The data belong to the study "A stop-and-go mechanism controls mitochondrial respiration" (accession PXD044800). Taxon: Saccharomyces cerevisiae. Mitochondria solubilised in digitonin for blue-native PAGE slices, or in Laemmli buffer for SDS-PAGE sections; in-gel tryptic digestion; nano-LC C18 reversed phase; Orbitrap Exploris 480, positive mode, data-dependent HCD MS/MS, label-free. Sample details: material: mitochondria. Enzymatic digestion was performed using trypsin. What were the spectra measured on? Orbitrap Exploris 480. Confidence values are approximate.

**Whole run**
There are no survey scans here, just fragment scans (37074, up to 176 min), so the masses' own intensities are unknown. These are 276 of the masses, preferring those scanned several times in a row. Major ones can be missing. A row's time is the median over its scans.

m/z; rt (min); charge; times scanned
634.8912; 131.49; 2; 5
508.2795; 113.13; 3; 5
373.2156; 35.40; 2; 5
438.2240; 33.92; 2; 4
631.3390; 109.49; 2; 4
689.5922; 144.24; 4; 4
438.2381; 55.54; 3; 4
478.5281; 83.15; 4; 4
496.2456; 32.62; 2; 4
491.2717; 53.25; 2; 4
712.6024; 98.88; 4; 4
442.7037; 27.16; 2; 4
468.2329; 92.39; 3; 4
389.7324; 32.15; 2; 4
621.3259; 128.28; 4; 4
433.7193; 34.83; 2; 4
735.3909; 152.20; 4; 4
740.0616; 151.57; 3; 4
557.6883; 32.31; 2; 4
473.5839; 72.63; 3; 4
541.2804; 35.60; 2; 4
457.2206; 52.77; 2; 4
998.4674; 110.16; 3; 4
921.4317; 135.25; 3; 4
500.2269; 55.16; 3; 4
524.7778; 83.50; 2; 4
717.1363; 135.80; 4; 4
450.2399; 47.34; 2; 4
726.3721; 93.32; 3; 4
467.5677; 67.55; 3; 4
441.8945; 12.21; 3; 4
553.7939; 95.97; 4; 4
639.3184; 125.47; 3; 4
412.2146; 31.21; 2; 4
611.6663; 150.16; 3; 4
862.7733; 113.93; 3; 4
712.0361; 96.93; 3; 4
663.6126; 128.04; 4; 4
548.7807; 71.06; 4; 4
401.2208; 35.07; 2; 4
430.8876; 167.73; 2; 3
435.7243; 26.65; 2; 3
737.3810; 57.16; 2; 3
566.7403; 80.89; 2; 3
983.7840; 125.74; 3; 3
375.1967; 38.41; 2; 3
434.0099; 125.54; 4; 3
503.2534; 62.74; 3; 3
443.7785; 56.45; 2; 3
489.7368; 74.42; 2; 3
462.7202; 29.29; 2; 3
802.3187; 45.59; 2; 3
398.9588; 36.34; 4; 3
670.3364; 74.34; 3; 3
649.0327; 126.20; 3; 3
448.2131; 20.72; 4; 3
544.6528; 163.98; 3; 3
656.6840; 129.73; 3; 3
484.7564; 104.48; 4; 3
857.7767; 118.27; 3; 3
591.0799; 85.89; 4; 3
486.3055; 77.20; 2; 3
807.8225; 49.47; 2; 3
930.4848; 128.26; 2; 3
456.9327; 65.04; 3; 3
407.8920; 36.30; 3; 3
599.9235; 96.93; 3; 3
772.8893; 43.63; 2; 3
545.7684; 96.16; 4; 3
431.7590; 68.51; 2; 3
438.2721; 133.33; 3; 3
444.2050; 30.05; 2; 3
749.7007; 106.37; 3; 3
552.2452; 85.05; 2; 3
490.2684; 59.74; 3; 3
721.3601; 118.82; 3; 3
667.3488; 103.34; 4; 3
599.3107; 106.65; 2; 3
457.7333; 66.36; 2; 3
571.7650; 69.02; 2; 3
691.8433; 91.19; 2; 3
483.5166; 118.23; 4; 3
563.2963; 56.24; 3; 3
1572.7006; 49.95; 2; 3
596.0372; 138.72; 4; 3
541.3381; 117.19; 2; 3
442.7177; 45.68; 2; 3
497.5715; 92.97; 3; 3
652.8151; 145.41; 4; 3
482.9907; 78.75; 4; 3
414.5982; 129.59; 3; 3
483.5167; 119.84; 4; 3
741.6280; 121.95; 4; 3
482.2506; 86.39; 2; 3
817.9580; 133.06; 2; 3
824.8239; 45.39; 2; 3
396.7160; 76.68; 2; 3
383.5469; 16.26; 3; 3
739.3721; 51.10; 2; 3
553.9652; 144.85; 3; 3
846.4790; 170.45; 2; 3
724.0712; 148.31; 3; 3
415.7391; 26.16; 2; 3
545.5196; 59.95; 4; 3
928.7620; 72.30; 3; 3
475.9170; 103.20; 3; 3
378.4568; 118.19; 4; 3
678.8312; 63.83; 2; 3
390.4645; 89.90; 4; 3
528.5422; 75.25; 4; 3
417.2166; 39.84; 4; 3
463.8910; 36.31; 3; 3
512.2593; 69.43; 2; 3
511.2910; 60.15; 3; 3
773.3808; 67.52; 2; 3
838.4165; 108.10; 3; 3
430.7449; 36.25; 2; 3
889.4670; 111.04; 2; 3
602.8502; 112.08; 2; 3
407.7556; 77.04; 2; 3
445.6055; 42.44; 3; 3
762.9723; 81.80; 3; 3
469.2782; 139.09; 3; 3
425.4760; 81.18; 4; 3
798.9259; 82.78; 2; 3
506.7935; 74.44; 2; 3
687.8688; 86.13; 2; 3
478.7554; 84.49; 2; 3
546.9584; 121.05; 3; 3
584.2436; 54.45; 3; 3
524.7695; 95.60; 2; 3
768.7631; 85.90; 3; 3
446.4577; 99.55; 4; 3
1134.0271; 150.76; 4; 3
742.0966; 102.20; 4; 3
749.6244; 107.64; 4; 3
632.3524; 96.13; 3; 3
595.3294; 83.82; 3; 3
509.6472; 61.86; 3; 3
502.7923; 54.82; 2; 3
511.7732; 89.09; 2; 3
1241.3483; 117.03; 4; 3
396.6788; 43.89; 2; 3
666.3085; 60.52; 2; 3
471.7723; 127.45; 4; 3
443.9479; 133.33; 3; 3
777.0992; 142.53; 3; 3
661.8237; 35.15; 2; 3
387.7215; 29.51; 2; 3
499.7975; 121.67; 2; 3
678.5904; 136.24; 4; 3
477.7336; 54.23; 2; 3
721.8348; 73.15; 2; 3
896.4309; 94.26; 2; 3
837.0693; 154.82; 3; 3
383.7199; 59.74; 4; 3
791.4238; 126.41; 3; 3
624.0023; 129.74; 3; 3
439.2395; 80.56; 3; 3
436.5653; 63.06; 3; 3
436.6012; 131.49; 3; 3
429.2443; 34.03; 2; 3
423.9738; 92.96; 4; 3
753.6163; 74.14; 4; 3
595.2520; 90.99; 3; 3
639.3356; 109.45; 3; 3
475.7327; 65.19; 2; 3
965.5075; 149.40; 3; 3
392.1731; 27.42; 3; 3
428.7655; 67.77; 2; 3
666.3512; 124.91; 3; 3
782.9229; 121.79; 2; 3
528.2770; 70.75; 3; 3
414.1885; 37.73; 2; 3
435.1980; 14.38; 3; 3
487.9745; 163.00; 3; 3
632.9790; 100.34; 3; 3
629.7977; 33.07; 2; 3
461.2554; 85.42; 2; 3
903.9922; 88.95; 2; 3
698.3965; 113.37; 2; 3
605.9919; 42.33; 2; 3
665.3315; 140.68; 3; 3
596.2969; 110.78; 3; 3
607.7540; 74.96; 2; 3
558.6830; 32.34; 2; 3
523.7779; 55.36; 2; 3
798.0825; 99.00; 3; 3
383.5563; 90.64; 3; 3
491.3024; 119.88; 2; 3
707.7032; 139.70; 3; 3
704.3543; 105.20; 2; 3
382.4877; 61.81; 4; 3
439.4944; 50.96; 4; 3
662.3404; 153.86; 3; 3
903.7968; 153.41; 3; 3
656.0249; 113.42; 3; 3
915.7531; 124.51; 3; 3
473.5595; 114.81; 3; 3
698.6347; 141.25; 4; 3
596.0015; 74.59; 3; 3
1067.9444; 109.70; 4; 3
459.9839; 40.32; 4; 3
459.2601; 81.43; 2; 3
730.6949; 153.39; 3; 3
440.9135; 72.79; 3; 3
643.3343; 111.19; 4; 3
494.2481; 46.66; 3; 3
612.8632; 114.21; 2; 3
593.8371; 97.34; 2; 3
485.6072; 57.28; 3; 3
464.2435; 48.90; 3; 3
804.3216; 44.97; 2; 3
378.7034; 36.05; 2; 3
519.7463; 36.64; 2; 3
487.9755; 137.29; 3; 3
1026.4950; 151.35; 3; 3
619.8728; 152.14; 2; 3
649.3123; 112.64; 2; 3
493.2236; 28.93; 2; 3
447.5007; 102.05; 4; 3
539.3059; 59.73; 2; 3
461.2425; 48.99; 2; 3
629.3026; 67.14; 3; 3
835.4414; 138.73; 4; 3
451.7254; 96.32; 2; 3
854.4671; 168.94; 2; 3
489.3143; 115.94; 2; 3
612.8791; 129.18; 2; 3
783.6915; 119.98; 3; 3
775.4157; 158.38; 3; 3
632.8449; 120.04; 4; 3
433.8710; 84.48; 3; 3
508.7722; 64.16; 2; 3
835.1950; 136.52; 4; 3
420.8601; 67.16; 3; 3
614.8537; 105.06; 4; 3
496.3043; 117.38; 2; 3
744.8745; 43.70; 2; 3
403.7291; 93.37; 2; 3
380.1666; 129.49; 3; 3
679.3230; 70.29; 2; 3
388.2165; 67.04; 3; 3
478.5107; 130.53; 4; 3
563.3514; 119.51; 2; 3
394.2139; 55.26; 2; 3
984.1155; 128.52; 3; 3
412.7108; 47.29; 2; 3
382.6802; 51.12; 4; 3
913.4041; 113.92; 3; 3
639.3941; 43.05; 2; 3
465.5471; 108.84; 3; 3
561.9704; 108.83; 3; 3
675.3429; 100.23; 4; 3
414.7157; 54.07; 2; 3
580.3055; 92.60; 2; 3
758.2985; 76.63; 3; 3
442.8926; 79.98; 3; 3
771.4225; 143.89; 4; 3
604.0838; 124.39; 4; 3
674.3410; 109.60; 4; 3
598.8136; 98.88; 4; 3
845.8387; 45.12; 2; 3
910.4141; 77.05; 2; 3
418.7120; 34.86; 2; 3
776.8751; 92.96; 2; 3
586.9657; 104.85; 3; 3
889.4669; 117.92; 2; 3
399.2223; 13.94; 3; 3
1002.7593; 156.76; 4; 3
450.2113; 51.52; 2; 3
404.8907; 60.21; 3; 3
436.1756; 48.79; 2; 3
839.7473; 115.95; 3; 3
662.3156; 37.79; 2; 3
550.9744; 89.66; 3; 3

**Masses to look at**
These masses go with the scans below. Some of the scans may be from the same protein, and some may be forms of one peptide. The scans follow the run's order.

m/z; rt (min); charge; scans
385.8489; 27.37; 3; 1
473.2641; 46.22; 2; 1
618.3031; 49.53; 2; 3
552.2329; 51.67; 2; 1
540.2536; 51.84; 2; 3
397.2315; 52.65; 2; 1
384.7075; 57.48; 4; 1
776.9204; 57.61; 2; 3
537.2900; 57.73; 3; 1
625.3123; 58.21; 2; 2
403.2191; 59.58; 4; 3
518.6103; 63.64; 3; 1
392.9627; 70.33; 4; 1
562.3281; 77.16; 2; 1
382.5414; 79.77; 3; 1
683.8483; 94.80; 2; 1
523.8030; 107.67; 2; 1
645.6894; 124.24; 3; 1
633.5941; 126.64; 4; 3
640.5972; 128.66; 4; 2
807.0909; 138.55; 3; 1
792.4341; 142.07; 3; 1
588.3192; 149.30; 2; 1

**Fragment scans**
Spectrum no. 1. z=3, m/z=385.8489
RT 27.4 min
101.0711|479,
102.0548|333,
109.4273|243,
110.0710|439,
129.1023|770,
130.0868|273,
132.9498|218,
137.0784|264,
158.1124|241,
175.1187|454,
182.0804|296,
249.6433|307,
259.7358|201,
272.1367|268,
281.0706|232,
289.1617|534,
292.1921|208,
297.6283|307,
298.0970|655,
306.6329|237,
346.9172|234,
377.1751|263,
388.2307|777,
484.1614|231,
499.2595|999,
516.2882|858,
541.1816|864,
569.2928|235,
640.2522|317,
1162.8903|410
What each peak is: 175.1187 y1 +R | 289.1617 y2 +N | 388.2307 y3 +V | 516.2882 y4 +Q | 298.0970 b2 +C[+57.0215]H | 484.1614 b4 +GE | 541.1816 b5 +G | 640.2522 b6 +V | 272.1367 y2-NH3 | 499.2595 y4-NH3 | 101.0711 imm Q | 102.0548 imm E | 110.0710 imm H
Possible peptides:
#1 C[+57.0215]HGEGVQVNR (0.99)

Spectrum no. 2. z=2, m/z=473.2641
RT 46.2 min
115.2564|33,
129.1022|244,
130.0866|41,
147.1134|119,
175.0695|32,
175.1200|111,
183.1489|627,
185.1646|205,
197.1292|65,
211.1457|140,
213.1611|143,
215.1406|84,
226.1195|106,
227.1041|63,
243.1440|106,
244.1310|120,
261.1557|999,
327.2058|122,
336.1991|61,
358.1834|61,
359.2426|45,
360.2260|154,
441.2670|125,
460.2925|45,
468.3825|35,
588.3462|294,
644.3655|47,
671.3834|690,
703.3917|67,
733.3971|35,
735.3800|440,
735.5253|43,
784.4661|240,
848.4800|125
What each peak is: 175.1200 y1 +R | 359.2426 y3 +AL | 460.2925 y4 +T | 588.3462 y5 +Q | 735.3800 y6 +M[+15.9949] | 848.4800 y7 +I | 211.1457 b2 +PI | 358.1834 b3 +M[+15.9949] | 671.3834 y6-CH4SO | 183.1489 a2 | 441.2670 precursor-CH4SO++
Possible peptides:
#1 PIM[+15.9949]QTALR (0.99)

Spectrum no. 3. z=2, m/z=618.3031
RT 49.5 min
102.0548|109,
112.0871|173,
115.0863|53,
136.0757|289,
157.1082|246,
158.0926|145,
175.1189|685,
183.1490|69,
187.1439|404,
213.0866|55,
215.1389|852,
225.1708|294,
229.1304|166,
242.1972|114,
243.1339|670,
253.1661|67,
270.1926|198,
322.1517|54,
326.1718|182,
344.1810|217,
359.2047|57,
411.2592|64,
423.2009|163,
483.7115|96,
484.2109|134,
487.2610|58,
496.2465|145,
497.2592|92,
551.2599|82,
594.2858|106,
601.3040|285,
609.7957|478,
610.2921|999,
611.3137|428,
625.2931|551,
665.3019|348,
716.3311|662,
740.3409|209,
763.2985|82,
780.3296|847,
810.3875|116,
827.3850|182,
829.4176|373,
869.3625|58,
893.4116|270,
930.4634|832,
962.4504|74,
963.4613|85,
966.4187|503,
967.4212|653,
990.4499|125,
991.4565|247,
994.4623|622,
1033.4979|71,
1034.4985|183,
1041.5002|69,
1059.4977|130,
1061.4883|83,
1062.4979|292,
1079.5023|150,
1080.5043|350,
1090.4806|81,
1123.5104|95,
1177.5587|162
What each peak is: 175.1189 y1 +R | 496.2465 y4 +SYA | 625.2931 y5 +E | 869.3625 y7 +ED | 966.4187 y8 +P | 483.7115 y8++ | 1079.5023 y9 +L | 270.1926 b2 +RL | 611.3137 b5 +PED | 827.3850 b7 +ES | 990.4499 b8 +Y | 1061.4883 b9 +A | 157.1082 y1-H2O | 158.0926 y1-NH3 | 229.1304 y2-NH3 | 253.1661 b2-NH3 | 594.2858 b5-NH3 | 242.1972 a2 | 962.4504 a8 | 1033.4979 a9 | 609.7957 precursor-NH3++ | 102.0548 imm E | 112.0871 imm R-NH3 | 136.0757 imm Y | 963.4613 a8 13C
Possible peptides:
#1 RLPEDESYAR (0.99)

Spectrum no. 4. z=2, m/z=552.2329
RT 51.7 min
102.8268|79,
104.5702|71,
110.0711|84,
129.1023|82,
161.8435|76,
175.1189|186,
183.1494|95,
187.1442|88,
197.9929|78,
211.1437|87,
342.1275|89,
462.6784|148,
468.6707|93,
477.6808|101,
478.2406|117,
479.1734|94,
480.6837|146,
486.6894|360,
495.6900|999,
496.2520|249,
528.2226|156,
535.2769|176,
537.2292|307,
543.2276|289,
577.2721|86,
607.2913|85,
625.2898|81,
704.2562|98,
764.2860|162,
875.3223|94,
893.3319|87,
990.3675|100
Compared with scan 3, this peptide measures about 132.14 Da lighter. The peaks in common include scan 3's y1, y4 and y5. Moved by the same mass: scan 3's b5 to 479.1734 (b4 here).
What each peak is: 175.1189 y1 +R | 496.2520 y4 +SYA | 625.2898 y5 +E | 764.2860 y6 +D[+23.9581] | 893.3319 y7 +E | 990.3675 y8 +P | 495.6900 y8++ | 211.1437 b2 +LP | 479.1734 b4 +ED[+23.9581] | 478.2406 y4-H2O | 607.2913 y5-H2O | 875.3223 y7-H2O | 486.6894 y8-H2O++ | 183.1494 a2 | 543.2276 precursor-H2O++
Possible peptides:
#1 LPEDESYAR with an aluminium ion in place of three protons (+23.958 Da); the site is not settled (0.90)

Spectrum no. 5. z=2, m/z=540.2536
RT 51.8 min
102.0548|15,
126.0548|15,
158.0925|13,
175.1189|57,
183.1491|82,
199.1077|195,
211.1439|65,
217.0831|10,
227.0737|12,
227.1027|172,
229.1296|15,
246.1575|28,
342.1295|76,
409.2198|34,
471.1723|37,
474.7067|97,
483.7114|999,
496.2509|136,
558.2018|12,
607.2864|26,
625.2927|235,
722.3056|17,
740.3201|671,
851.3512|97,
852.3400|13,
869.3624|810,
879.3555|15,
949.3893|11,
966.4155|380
Against scan 4, the neutral mass is about 23.96 Da lighter. The peaks in common include that scan's b2, y1, y4 and y5. Moved by the same mass, divided by the ion's charge: scan 4's y6 to 740.3201, y7 to 869.3624, y8 to 966.4155, y8++ to 483.7114.
What each peak is: 175.1189 y1 +R | 246.1575 y2 +A | 409.2198 y3 +Y | 496.2509 y4 +S | 625.2927 y5 +E | 740.3201 y6 +D | 869.3624 y7 +E | 966.4155 y8 +P | 483.7114 y8++ | 211.1439 b2 +LP | 158.0925 y1-NH3 | 229.1296 y2-NH3 | 607.2864 y5-H2O | 722.3056 y6-H2O | 851.3512 y7-H2O | 852.3400 y7-NH3 | 949.3893 y8-NH3 | 474.7067 y8-H2O++ | 183.1491 a2 | 199.1077 internal-PE-CO | 217.0831 internal-ES | 227.1027 internal-PE | 342.1295 internal-PED | 471.1723 internal-PEDE | 558.2018 internal-PEDES | 102.0548 imm E
Possible peptides:
#1 LPEDESYAR (0.99)

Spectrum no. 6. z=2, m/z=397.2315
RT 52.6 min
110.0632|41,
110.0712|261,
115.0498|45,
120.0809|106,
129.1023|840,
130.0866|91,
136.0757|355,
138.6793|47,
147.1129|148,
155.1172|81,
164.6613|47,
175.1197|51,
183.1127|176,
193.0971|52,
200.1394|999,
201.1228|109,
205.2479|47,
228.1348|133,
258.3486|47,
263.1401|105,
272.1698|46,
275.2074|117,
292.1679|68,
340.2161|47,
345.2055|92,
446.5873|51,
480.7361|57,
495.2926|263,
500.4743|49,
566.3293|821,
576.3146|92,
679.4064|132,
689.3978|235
What each peak is: 147.1129 y1 +K | 275.2074 y2 +K | 495.2926 y4 +GY | 566.3293 y5 +A | 228.1348 b2 +NL | 129.1023 y1-H2O | 130.0866 y1-NH3 | 200.1394 a2 | 292.1679 internal-YK | 136.0757 imm Y
Possible peptides:
#1 NLAGYKK (0.99)

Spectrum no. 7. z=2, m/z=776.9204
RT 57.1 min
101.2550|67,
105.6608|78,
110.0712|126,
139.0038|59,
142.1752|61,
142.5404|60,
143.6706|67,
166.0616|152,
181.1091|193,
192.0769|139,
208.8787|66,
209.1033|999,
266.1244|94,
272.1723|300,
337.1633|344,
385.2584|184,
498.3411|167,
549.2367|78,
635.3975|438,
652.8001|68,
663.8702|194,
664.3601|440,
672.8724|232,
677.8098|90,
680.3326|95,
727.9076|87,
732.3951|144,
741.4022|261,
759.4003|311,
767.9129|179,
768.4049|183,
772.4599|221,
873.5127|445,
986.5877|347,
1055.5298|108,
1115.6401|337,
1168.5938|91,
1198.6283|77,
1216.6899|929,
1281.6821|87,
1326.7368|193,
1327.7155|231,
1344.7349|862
What each peak is: 272.1723 y2 +PR | 385.2584 y3 +L | 498.3411 y4 +L | 635.3975 y5 +H | 772.4599 y6 +H | 873.5127 y7 +T | 986.5877 y8 +L | 1115.6401 y9 +E | 1216.6899 y10 +T | 1344.7349 y11 +Q | 672.8724 y11++ | 741.4022 y12++ +H | 209.1033 b2 +AH | 337.1633 b3 +Q | 680.3326 b6 +TEL | 1168.5938 b10 | 1281.6821 b11 +L | 1326.7368 y11-H2O | 1327.7155 y11-NH3 | 663.8702 y11-H2O++ | 664.3601 y11-NH3++ | 732.3951 y12-H2O++ | 549.2367 b5-H2O | 181.1091 a2 | 767.9129 precursor-H2O++ | 768.4049 precursor-NH3++ | 266.1244 internal-HQ | 110.0712 imm H
Possible peptides:
#1 AHQTELTHHLLPR (0.99)

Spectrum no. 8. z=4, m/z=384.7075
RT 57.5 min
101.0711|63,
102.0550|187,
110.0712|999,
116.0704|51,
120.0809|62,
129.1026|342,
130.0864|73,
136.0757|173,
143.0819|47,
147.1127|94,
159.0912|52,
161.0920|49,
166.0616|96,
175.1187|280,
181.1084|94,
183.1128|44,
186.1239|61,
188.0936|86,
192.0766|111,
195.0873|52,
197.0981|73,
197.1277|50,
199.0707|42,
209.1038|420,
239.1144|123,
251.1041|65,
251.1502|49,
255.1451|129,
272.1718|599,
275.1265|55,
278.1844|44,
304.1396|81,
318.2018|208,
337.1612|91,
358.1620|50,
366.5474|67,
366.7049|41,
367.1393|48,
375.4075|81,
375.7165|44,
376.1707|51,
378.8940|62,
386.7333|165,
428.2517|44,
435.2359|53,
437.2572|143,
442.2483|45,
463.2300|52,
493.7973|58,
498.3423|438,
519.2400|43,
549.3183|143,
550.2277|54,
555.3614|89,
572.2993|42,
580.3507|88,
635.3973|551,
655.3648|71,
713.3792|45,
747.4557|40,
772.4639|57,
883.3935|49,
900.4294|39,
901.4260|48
Against scan 7, the neutral mass is about 17.03 Da lighter. Recurring here: scan 7's b2, y2, y4, y5 and y6.
What each peak is: 175.1187 y1 +R | 272.1718 y2 +P | 498.3423 y4 +LL | 635.3973 y5 +H | 318.2018 y5++ | 772.4639 y6 +H | 386.7333 y6++ | 437.2572 y7++ +T | 493.7973 y8++ +L | 209.1038 b2 +AH | 550.2277 b5 +Q[-17.0265]TE | 901.4260 b8 +LTH | 255.1451 y2-NH3 | 428.2517 y7-H2O++ | 549.3183 y9-H2O++ | 655.3648 y11-H2O++ | 883.3935 b8-H2O | 181.1084 a2 | 239.1144 internal-TH | 251.1502 internal-HL | 275.1265 internal-HH | 358.1620 internal-THH-H2O | 376.1707 internal-THH | 102.0550 imm E | 110.0712 imm H
Possible peptides:
#1 AHQ[-17.0265]TELTHHLLPR (0.60)
#2 anything else (0.40)

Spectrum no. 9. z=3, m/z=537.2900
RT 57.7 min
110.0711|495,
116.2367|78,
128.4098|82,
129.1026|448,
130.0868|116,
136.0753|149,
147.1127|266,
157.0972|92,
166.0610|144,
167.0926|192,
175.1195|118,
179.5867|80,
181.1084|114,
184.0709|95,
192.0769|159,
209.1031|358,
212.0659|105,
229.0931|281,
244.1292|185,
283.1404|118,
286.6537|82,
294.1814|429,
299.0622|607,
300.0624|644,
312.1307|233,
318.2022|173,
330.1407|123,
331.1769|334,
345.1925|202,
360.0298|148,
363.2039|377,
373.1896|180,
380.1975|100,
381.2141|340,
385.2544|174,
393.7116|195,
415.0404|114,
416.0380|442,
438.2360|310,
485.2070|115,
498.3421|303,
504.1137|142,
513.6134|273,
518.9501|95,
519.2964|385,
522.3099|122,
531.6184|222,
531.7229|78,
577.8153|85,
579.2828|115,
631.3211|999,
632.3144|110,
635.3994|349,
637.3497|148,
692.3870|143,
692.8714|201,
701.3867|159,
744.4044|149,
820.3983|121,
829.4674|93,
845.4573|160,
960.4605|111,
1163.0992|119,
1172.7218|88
Relative to scan 7, the neutral mass is about 57.02 Da heavier. Recurring here: scan 7's b2, y3, y4 and y5. Moved by the same mass, divided by the ion's charge: that scan's y6 to 829.4674, y11++ to 701.3867.
What each peak is: 175.1195 y1 +R | 385.2544 y3 +LP | 498.3421 y4 +L | 635.3994 y5 +H | 318.2022 y5++ | 829.4674 y6 +H[+57.0215] | 522.3099 y8++ +LT | 637.3497 y10++ +TE | 701.3867 y11++ +Q | 513.6134 y12+++ +H | 209.1031 b2 +AH | 577.8153 y9-H2O++ | 692.3870 y11-H2O++ | 692.8714 y11-NH3++ | 181.1084 a2 | 531.6184 precursor-NH3+++ | 110.0711 imm H
Possible peptides:
#1 AHQTELTH[+57.0215]HLLPR (0.85)
#2 anything else (0.15)

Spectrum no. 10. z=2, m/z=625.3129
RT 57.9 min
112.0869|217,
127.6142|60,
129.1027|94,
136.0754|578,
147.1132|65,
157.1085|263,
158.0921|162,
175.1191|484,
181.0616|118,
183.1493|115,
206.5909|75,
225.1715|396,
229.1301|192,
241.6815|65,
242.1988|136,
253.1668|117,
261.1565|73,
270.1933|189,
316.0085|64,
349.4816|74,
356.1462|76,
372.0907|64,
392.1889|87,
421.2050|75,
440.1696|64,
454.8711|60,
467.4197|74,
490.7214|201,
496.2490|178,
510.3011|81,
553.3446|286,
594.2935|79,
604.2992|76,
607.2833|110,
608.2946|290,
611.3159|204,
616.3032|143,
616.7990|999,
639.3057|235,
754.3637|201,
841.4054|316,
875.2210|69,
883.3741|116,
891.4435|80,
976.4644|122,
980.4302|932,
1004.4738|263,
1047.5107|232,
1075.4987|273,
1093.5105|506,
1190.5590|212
Against scan 3, this peptide measures about 14.02 Da heavier. Recurring here: that scan's b2, b5, y1 and y4. Shifted by that mass: that scan's b7 to 841.4054, b8 to 1004.4738, b9 to 1075.4987, y5 to 639.3057, y7 to 883.3741.
What each peak is: 175.1191 y1 +R | 496.2490 y4 +SYA | 639.3057 y5 +E[+14.0157] | 883.3741 y7 +ED | 980.4302 y8 +P | 490.7214 y8++ | 1093.5105 y9 +L | 270.1933 b2 +RL | 611.3159 b5 +PED | 754.3637 b6 +E[+14.0157] | 841.4054 b7 +S | 421.2050 b7++ | 1004.4738 b8 +Y | 1075.4987 b9 +A | 157.1085 y1-H2O | 158.0921 y1-NH3 | 229.1301 y2-NH3 | 392.1889 y3-NH3 | 253.1668 b2-NH3 | 594.2935 b5-NH3 | 242.1988 a2 | 976.4644 a8 | 1047.5107 a9 | 616.3032 precursor-H2O++ | 616.7990 precursor-NH3++ | 112.0869 imm R-NH3 | 136.0754 imm Y
Possible peptides:
#1 RLPEDE[+14.0157]SYAR (0.85)
#2 anything else (0.15)

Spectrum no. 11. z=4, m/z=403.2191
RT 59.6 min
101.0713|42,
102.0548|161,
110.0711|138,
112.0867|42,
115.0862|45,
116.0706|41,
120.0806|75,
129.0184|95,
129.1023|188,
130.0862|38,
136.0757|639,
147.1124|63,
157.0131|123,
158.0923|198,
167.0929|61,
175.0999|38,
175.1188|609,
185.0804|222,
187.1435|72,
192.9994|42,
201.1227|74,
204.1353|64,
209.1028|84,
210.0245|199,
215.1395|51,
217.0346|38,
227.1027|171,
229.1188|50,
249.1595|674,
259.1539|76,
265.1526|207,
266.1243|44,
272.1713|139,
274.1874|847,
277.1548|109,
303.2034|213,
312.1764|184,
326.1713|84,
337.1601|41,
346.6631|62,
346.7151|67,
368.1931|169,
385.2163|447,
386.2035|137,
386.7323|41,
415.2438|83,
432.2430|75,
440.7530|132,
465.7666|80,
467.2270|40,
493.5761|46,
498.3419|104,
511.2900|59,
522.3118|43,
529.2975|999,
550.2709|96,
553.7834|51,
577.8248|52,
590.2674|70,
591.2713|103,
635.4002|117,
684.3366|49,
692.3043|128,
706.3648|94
What each peak is: 175.1188 y1 +R | 272.1713 y2 +P | 498.3419 y4 +LL | 635.4002 y5 +H | 415.2438 y6++ +H[+57.0215] | 465.7666 y7++ +T | 522.3118 y8++ +L | 209.1028 b2 +AH | 337.1601 b3 +Q | 158.0923 y1-NH3 | 577.8248 y9-H2O++ | 101.0713 imm Q | 102.0548 imm E | 110.0711 imm H | 112.0867 imm R-NH3
Possible peptides:
#1 AHQTELTH[+57.0215]HLLPR (0.50)
#2 AHQTELTHH[+57.0215]LLPR (0.25)
#3 anything else (0.25)
The fragments leave the site open.

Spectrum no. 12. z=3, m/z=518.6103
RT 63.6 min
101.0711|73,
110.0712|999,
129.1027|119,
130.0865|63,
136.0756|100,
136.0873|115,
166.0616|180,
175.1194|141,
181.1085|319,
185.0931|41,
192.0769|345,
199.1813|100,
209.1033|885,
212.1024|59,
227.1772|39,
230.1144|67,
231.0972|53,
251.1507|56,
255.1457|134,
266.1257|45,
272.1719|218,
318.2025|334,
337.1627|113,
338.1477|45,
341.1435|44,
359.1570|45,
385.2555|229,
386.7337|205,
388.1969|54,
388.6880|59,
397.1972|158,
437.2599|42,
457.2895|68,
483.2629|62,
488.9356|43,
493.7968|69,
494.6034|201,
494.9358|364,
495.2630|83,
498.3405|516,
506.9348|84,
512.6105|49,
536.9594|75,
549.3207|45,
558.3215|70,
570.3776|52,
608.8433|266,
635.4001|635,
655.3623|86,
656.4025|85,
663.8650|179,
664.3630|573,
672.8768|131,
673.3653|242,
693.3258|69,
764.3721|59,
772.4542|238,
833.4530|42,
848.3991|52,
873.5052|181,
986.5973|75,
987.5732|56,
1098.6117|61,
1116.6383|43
Relative to scan 7, the neutral mass is about 0.98 Da heavier. The peaks in common include scan 7's b2, y2, y3, y4, y5, y6, y7 and y8. Shifted by that mass, divided by the ion's charge: scan 7's b3 to 338.1477, y11++ to 673.3653.
What each peak is: 175.1194 y1 +R | 272.1719 y2 +P | 385.2555 y3 +L | 498.3405 y4 +L | 635.4001 y5 +H | 318.2025 y5++ | 772.4542 y6 +H | 386.7337 y6++ | 873.5052 y7 +T | 437.2599 y7++ | 986.5973 y8 +L | 493.7968 y8++ | 558.3215 y9++ +E | 608.8433 y10++ +T | 673.3653 y11++ +Q[+0.9840] | 494.9358 y12+++ +H | 209.1033 b2 +AH | 338.1477 b3 +Q[+0.9840] | 255.1457 y2-NH3 | 1098.6117 y9-NH3 | 549.3207 y9-H2O++ | 664.3630 y11-H2O++ | 181.1085 a2 | 512.6105 precursor-H2O+++ | 199.1813 internal-LL-CO | 227.1772 internal-LL | 231.0972 internal-Q[+0.9840]T | 251.1507 internal-HL | 110.0712 imm H
Possible peptides:
#1 AHQ[+0.9840]TELTHHLLPR (0.98)

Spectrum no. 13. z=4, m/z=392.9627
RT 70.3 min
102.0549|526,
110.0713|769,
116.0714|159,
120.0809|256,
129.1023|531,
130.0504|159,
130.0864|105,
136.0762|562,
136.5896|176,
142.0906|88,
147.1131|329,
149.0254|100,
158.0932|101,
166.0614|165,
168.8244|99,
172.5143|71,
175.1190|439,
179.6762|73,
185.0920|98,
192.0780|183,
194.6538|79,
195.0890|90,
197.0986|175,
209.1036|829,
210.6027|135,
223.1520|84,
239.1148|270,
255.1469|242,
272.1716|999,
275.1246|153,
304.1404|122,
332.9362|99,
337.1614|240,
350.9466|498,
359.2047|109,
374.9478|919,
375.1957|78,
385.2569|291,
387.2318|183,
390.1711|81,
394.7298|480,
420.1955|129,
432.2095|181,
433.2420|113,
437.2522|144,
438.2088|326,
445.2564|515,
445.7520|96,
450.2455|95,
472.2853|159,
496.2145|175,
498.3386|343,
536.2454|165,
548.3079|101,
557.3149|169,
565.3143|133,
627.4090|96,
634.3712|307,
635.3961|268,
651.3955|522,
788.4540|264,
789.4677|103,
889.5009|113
Relative to scan 7, this peptide measures about 16.00 Da heavier. The peaks in common include that scan's b2, b3, y2, y3 and y4. Moved by the same mass: that scan's y5 to 651.3955, y6 to 788.4540, y7 to 889.5009.
What each peak is: 175.1190 y1 +R | 272.1716 y2 +P | 136.5896 y2++ | 385.2569 y3 +L | 498.3386 y4 +L | 651.3955 y5 +H[+15.9949] | 788.4540 y6 +H | 394.7298 y6++ | 889.5009 y7 +T | 445.2564 y7++ | 209.1036 b2 +AH | 337.1614 b3 +Q | 438.2088 b4 +T | 158.0932 y1-NH3 | 255.1469 y2-NH3 | 634.3712 y5-NH3 | 557.3149 y9-H2O++ | 420.1955 b4-H2O | 210.6027 b4-H2O++ | 275.1246 b5-H2O++ | 239.1148 internal-TH | 496.2145 internal-HQTE | 102.0549 imm E | 110.0713 imm H
Possible peptides:
#1 AHQTELTHH[+15.9949]LLPR (0.50)
#2 AHQTELTH[+15.9949]HLLPR (0.25)
#3 anything else (0.25)
The fragments leave the site open.

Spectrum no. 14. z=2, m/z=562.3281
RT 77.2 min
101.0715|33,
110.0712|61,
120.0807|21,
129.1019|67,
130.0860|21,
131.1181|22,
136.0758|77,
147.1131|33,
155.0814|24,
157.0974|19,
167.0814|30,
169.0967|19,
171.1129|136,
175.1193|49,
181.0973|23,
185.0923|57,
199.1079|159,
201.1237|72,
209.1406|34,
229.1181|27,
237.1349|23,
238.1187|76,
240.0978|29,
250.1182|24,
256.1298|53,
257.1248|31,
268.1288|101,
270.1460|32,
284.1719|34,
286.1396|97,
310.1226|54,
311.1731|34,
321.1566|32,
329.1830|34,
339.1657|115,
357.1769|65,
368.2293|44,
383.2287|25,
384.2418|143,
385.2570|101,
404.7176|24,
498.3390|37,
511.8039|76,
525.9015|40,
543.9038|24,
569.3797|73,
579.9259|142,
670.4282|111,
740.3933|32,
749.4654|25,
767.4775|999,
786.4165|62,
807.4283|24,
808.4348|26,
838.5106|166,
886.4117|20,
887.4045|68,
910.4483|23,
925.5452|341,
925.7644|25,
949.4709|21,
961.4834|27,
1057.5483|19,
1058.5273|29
What each peak is: 175.1193 y1 +R | 385.2570 y3 +PL | 498.3390 y4 +I | 569.3797 y5 +A | 670.4282 y6 +T | 767.4775 y7 +P | 384.2418 y7++ | 838.5106 y8 +A | 925.5452 y9 +S | 511.8039 y10++ +P | 199.1079 b2 +TP | 286.1396 b3 +S | 357.1769 b4 +A | 368.2293 y3-NH3 | 749.4654 y7-H2O | 181.0973 b2-H2O | 268.1288 b3-H2O | 339.1657 b4-H2O | 171.1129 a2 | 329.1830 a4 | 157.0974 internal-PS-CO | 167.0814 internal-PS-H2O | 169.0967 internal-AP | 185.0923 internal-PS | 238.1187 internal-PSA-H2O | 256.1298 internal-PSA | 270.1460 internal-APT | 383.2287 internal-PTAI
Possible peptides:
#1 TPSAPTAIPLR (0.99)

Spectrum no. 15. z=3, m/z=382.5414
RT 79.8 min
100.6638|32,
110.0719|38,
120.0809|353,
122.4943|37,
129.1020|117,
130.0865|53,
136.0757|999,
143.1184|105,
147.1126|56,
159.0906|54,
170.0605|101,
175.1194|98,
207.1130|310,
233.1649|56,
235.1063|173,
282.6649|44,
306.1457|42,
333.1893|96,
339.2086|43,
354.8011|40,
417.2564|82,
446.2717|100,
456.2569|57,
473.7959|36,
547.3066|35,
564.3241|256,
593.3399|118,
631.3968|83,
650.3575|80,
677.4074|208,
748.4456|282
What each peak is: 175.1194 y1 +R | 417.2564 y3 +NK | 564.3241 y4 +F | 282.6649 y4++ | 677.4074 y5 +I | 339.2086 y5++ | 748.4456 y6 +A | 456.2569 y7++ +Y | 235.1063 b2 +YA | 207.1130 a2 | 306.1457 internal-AYA | 120.0809 imm F | 136.0757 imm Y
Possible peptides:
#1 YAYAIFNKR (0.99)

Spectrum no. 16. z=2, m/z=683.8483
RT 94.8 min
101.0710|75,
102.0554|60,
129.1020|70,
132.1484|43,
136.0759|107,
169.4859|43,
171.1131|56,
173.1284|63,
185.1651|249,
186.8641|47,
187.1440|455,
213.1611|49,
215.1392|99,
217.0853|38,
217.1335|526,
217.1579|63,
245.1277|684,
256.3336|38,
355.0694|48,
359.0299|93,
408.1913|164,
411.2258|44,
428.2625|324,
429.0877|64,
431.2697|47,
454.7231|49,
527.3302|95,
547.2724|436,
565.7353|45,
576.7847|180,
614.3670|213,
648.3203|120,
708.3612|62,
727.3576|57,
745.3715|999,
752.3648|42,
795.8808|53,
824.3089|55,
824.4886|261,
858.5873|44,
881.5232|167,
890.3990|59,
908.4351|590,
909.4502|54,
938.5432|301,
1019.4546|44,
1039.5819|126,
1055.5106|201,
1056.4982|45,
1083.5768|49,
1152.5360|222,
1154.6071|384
What each peak is: 547.2724 y5 | 648.3203 y6 +T | 745.3715 y7 +P | 908.4351 y8 +Y | 454.7231 y8++ | 1055.5106 y9 +F | 576.7847 y10++ +P | 215.1392 b2 +TL | 129.1020 y1-H2O | 727.3576 y7-H2O | 187.1440 a2 | 217.1335 internal-PF-CO | 245.1277 internal-PF | 408.1913 internal-PFY | 102.0554 imm E | 136.0759 imm Y
Possible peptides:
#1 TLPFYPTPSESK (0.99)

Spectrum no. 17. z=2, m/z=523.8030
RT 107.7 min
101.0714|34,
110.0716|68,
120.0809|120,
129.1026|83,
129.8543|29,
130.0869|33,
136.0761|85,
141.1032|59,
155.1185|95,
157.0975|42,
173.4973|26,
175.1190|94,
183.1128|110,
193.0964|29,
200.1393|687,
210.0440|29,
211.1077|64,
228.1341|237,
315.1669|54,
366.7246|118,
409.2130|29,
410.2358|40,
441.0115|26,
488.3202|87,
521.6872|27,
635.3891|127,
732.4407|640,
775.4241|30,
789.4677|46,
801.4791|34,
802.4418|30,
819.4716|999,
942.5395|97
What each peak is: 175.1190 y1 +R | 488.3202 y4 +TLV | 635.3891 y5 +F | 732.4407 y6 +P | 366.7246 y6++ | 819.4716 y7 +S | 410.2358 y7++ | 228.1341 b2 +NI | 315.1669 b3 +S | 802.4418 y7-NH3 | 211.1077 b2-NH3 | 200.1393 a2 | 120.0809 imm F
Possible peptides:
#1 NISPFTLVR (0.99)

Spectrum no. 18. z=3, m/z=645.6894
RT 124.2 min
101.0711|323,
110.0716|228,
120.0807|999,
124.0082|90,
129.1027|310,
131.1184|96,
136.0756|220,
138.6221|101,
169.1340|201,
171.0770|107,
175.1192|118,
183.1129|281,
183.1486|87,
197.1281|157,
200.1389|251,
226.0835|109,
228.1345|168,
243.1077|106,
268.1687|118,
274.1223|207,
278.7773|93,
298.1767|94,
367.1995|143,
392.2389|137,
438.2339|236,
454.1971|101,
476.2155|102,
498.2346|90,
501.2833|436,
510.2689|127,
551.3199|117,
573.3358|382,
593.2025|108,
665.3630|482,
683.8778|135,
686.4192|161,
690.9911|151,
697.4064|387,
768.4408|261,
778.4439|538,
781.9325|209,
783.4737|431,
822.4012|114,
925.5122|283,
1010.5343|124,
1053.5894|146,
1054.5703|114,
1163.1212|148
What each peak is: 367.1995 y3 +GYK | 438.2339 y4 +A | 551.3199 y5 +L | 665.3630 y6 +N | 778.4439 y7 +I | 925.5122 y8 +F | 501.2833 b4 | 697.4064 b6 +PV | 768.4408 b7 +A | 1010.5343 b9 +NQ | 129.1027 y1-H2O | 683.8778 b12-H2O++ | 169.1340 internal-VP-CO | 197.1281 internal-VP | 200.1389 internal-IN-CO | 228.1345 internal-IN | 243.1077 internal-NQ | 274.1223 internal-LC[+57.0215] | 510.2689 internal-PVANQ | 101.0711 imm Q | 120.0807 imm F | 136.0756 imm Y
Possible peptides:
#1 KLC[+57.0215]VPVANQFINLAGYK (0.99)

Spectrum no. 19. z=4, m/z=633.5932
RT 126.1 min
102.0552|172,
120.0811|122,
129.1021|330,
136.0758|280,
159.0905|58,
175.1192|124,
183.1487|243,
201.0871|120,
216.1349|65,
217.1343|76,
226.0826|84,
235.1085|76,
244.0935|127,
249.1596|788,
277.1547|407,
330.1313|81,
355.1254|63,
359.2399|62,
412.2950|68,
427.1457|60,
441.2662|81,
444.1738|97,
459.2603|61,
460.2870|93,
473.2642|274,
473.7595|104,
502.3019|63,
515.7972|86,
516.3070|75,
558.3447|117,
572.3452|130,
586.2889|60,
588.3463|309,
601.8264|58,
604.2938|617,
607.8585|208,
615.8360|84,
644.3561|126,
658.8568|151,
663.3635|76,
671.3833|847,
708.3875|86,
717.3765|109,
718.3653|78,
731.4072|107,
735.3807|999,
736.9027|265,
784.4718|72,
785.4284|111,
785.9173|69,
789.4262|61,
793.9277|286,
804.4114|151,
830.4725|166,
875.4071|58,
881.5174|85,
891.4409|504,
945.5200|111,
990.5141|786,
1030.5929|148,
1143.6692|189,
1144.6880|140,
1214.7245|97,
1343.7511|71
Against scan 2, the neutral mass is about 1585.83 Da heavier. Recurring here: that scan's y1, y3, y4, y5 and y6.
What each peak is: 175.1192 y1 +R | 359.2399 y3 +AL | 460.2870 y4 +T | 588.3463 y5 +Q | 735.3807 y6 +M[+15.9949] | 945.5200 y8 +PI | 473.2642 y8++ | 412.2950 b4 | 459.2603 b8++ | 1030.5929 b9 +L | 515.7972 b9++ | 1143.6692 b10 +I | 572.3452 b10++ | 1214.7245 b11 +A | 607.8585 b11++ | 1343.7511 b12 +E | 736.9027 b13++ +E | 793.9277 b14++ +N | 671.3833 y6-CH4SO | 717.3765 y6-H2O | 718.3653 y6-NH3 | 881.5174 y8-CH4SO | 441.2662 y8-CH4SO++ | 586.2889 y10-NH3++ | 784.4718 b7-H2O | 330.1313 internal-AEE | 444.1738 internal-AEEN | 102.0552 imm E | 120.0811 imm F
Possible peptides:
#1 KLGLKFDDLIAEENPIM[+15.9949]QTALR (0.99)

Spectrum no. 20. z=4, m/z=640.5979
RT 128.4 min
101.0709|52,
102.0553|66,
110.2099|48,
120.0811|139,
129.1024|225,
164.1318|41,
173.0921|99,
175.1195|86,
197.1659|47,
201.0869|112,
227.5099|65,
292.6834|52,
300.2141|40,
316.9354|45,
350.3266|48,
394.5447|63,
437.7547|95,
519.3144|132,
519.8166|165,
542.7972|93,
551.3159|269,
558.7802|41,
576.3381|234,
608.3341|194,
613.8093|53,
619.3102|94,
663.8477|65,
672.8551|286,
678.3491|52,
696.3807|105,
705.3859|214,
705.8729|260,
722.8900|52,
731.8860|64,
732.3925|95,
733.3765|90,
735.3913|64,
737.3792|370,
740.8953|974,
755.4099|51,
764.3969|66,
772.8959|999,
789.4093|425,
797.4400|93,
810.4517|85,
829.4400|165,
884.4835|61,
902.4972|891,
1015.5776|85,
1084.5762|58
What each peak is: 175.1195 y1 +R | 551.3159 y9++ | 737.3792 y12++ +EEN | 772.8959 y13++ +A | 829.4400 y14++ +I | 789.4093 b7 | 902.4972 b8 +L | 1015.5776 b9 +I | 608.3341 b11++ +AE | 672.8551 b12++ +E | 1084.5762 y9-NH3 | 519.3144 y9-CH4SO++ | 542.7972 y9-NH3++ | 740.8953 y13-CH4SO++ | 797.4400 y14-CH4SO++ | 884.4835 b8-H2O | 663.8477 b12-H2O++ | 173.0921 internal-TA | 201.0869 internal-AE | 101.0709 imm Q | 102.0553 imm E | 120.0811 imm F | 519.8166 y9-CH4SO++ 13C
Possible peptides:
#1 LGLKFDDLIAEENPIM[+15.9949]QTALRR (0.90)

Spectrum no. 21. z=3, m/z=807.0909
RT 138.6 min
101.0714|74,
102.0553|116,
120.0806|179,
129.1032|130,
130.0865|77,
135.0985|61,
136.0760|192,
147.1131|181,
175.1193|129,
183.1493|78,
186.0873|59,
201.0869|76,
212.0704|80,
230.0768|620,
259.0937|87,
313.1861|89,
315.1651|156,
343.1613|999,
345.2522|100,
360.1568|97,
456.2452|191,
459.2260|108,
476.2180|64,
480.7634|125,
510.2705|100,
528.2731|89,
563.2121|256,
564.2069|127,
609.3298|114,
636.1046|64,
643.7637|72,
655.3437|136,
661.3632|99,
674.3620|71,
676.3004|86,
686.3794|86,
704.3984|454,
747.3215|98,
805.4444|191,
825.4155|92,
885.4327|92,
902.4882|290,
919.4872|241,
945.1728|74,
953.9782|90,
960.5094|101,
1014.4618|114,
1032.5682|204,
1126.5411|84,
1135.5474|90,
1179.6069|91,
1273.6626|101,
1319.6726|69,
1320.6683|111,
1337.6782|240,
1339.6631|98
What each peak is: 147.1131 y1 +K | 345.2522 y3 +VV | 704.3984 y6 +PFD | 805.4444 y7 +T | 919.4872 y8 +N | 1032.5682 y9 +L | 1179.6069 y10 +M[+15.9949] | 1337.6782 y12 +GT | 230.0768 b2 +ND | 343.1613 b3 +L | 456.2452 b4 +I | 655.3437 b7 +AGA | 129.1032 y1-H2O | 130.0865 y1-NH3 | 1319.6726 y12-H2O | 315.1651 a3 | 313.1861 internal-IAGA | 360.1568 internal-PFD | 459.2260 internal-PFDV | 476.2180 internal-TM[+15.9949]LN | 120.0806 imm F | 1320.6683 y12-H2O 13C
Possible peptides:
#1 NDLIAGAIGGTVGTM[+15.9949]LNTPFDVVK (0.99)

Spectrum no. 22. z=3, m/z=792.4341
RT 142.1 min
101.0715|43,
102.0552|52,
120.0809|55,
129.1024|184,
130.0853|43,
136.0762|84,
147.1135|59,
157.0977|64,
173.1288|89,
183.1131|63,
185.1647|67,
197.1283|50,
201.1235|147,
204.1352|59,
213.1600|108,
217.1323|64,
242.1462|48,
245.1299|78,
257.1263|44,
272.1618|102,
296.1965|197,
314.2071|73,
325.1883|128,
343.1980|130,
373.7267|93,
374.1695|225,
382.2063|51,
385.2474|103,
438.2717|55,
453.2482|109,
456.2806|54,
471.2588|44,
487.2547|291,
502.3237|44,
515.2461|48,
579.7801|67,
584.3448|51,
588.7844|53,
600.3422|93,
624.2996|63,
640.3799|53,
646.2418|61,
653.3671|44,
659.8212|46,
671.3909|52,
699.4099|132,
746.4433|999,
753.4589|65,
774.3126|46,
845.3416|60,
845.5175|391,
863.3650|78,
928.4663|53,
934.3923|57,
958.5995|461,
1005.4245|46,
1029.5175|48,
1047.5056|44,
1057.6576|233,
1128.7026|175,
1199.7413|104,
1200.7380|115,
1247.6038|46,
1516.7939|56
What each peak is: 147.1135 y1 +K | 502.3237 y4 +ELI | 746.4433 y6 +PF | 373.7267 y6++ | 845.5175 y7 +V | 958.5995 y8 +I | 1057.6576 y9 +V | 1128.7026 y10 +A | 1199.7413 y11 +A | 201.1235 b2 +IS | 314.2071 b3 +I | 385.2474 b4 +A | 456.2806 b5 +A | 584.3448 b7 +GA | 1047.5056 b12 | 1247.6038 b14 +EA | 129.1024 y1-H2O | 130.0853 y1-NH3 | 183.1131 b2-H2O | 296.1965 b3-H2O | 438.2717 b5-H2O | 653.3671 b8-H2O | 928.4663 b11-H2O | 1029.5175 b12-H2O | 173.1288 a2 | 185.1647 internal-VI-CO | 197.1283 internal-VP | 213.1600 internal-VI | 217.1323 internal-PF-CO | 245.1299 internal-PF | 272.1618 internal-SIA | 343.1980 internal-SIAA | 374.1695 internal-PFE | 487.2547 internal-PFEL | 600.3422 internal-PFELI | 102.0552 imm E | 120.0809 imm F | 1200.7380 y11 13C
Possible peptides:
#1 ISIAAGASAGM[+15.9949]TEAAVIVPFELIK (0.99)

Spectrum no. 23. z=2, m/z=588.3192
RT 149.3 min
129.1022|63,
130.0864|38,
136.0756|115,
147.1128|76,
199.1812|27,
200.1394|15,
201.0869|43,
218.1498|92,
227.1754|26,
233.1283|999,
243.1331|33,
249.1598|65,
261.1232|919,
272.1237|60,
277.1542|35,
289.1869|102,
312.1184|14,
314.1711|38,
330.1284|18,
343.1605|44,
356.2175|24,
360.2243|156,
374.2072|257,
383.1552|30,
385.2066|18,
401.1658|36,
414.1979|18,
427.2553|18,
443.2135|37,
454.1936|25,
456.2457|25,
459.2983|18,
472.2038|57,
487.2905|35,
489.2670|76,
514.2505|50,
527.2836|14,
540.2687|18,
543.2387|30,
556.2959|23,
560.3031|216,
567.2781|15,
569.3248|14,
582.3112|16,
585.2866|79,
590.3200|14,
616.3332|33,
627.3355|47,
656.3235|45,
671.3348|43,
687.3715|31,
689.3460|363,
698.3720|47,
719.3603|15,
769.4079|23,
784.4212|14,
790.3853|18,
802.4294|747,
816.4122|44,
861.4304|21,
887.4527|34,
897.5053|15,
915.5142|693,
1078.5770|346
What each peak is: 147.1128 y1 +K | 218.1498 y2 +A | 289.1869 y3 +A | 360.2243 y4 +A | 489.2670 y5 +E | 560.3031 y6 +A | 689.3460 y7 +E | 802.4294 y8 +L | 915.5142 y9 +I | 1078.5770 y10 +Y | 261.1232 b2 +PY | 374.2072 b3 +I | 487.2905 b4 +L | 616.3332 b5 +E | 687.3715 b6 +A | 816.4122 b7 +E | 887.4527 b8 +A | 129.1022 y1-H2O | 130.0864 y1-NH3 | 200.1394 y2-H2O | 671.3348 y7-H2O | 784.4212 y8-H2O | 897.5053 y9-H2O | 233.1283 a2 | 459.2983 a4 | 199.1812 internal-IL-CO | 201.0869 internal-EA | 227.1754 internal-IL | 243.1331 internal-LE | 249.1598 internal-YI-CO | 272.1237 internal-AEA | 277.1542 internal-YI | 312.1184 internal-EAE-H2O | 314.1711 internal-LEA | 330.1284 internal-EAE | 343.1605 internal-AEAA | 356.2175 internal-ILE | 401.1658 internal-EAEA | 427.2553 internal-ILEA | 443.2135 internal-LEAE | 136.0756 imm Y
Possible peptides:
#1 PYILEAEAAAK (0.99)

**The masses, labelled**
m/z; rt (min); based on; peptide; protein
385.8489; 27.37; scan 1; C[+57.0215]HGEGVQVNR; MDJ1
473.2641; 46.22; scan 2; PIM[+15.9949]QTALR; QCR7
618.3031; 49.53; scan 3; RLPEDESYAR; QCR7
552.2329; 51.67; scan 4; LPEDESYAR and an aluminium ion in place of three protons (+23.958 Da), position not fixed by the fragments; QCR7
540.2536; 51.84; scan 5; LPEDESYAR; QCR7
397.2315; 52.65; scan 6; NLAGYKK; QCR7
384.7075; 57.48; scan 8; AHQ[-17.0265]TELTHHLLPR (uncertain); QCR7, if the peptide is right
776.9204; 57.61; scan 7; AHQTELTHHLLPR; QCR7
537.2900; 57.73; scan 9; AHQTELTH[+57.0215]HLLPR; QCR7
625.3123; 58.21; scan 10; RLPEDE[+14.0157]SYAR; QCR7
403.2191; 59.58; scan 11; AHQTELTH[+57.0215]HLLPR (only a guess); QCR7, if the peptide is right
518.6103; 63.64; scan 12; AHQ[+0.9840]TELTHHLLPR; QCR7
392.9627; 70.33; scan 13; AHQTELTHH[+15.9949]LLPR (uncertain); QCR7, if the peptide is right
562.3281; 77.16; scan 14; TPSAPTAIPLR; CLD1
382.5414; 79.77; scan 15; YAYAIFNKR; CLD1
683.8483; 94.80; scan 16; TLPFYPTPSESK; CLD1
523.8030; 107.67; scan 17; NISPFTLVR; CLD1
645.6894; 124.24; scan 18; KLC[+57.0215]VPVANQFINLAGYK; QCR7
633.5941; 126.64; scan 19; KLGLKFDDLIAEENPIM[+15.9949]QTALR; QCR7
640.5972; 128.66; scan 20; LGLKFDDLIAEENPIM[+15.9949]QTALRR; QCR7
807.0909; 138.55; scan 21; NDLIAGAIGGTVGTM[+15.9949]LNTPFDVVK; ODC2
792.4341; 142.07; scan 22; ISIAAGASAGM[+15.9949]TEAAVIVPFELIK; ODC2
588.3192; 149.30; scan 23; PYILEAEAAAK; QCR7

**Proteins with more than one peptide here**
- Scans 2, 3, 4, 5, 6, 7, 9, 10, 12, 18, 19, 20 and 23: 9 peptides of Cytochrome b-c1 complex subunit 7, mitochondrial (QCR7, P00128). These scans cover residues 23-71, 78-90 and 105-115 of its 127 residues. Scans 8, 11 and 13 may belong here too.
- Scans 14, 15, 16 and 17: 4 peptides of Cardiolipin-specific deacylase 1, mitochondrial (CLD1, P53264). These scans cover residues 48-58, 96-107, 289-297 and 335-343 of its 445 residues.
- Scans 21 and 22: 2 peptides of Mitochondrial 2-oxodicarboxylate carrier 2 (ODC2, Q99297). These scans cover residues 120-143 and 213-236 of its 307 residues.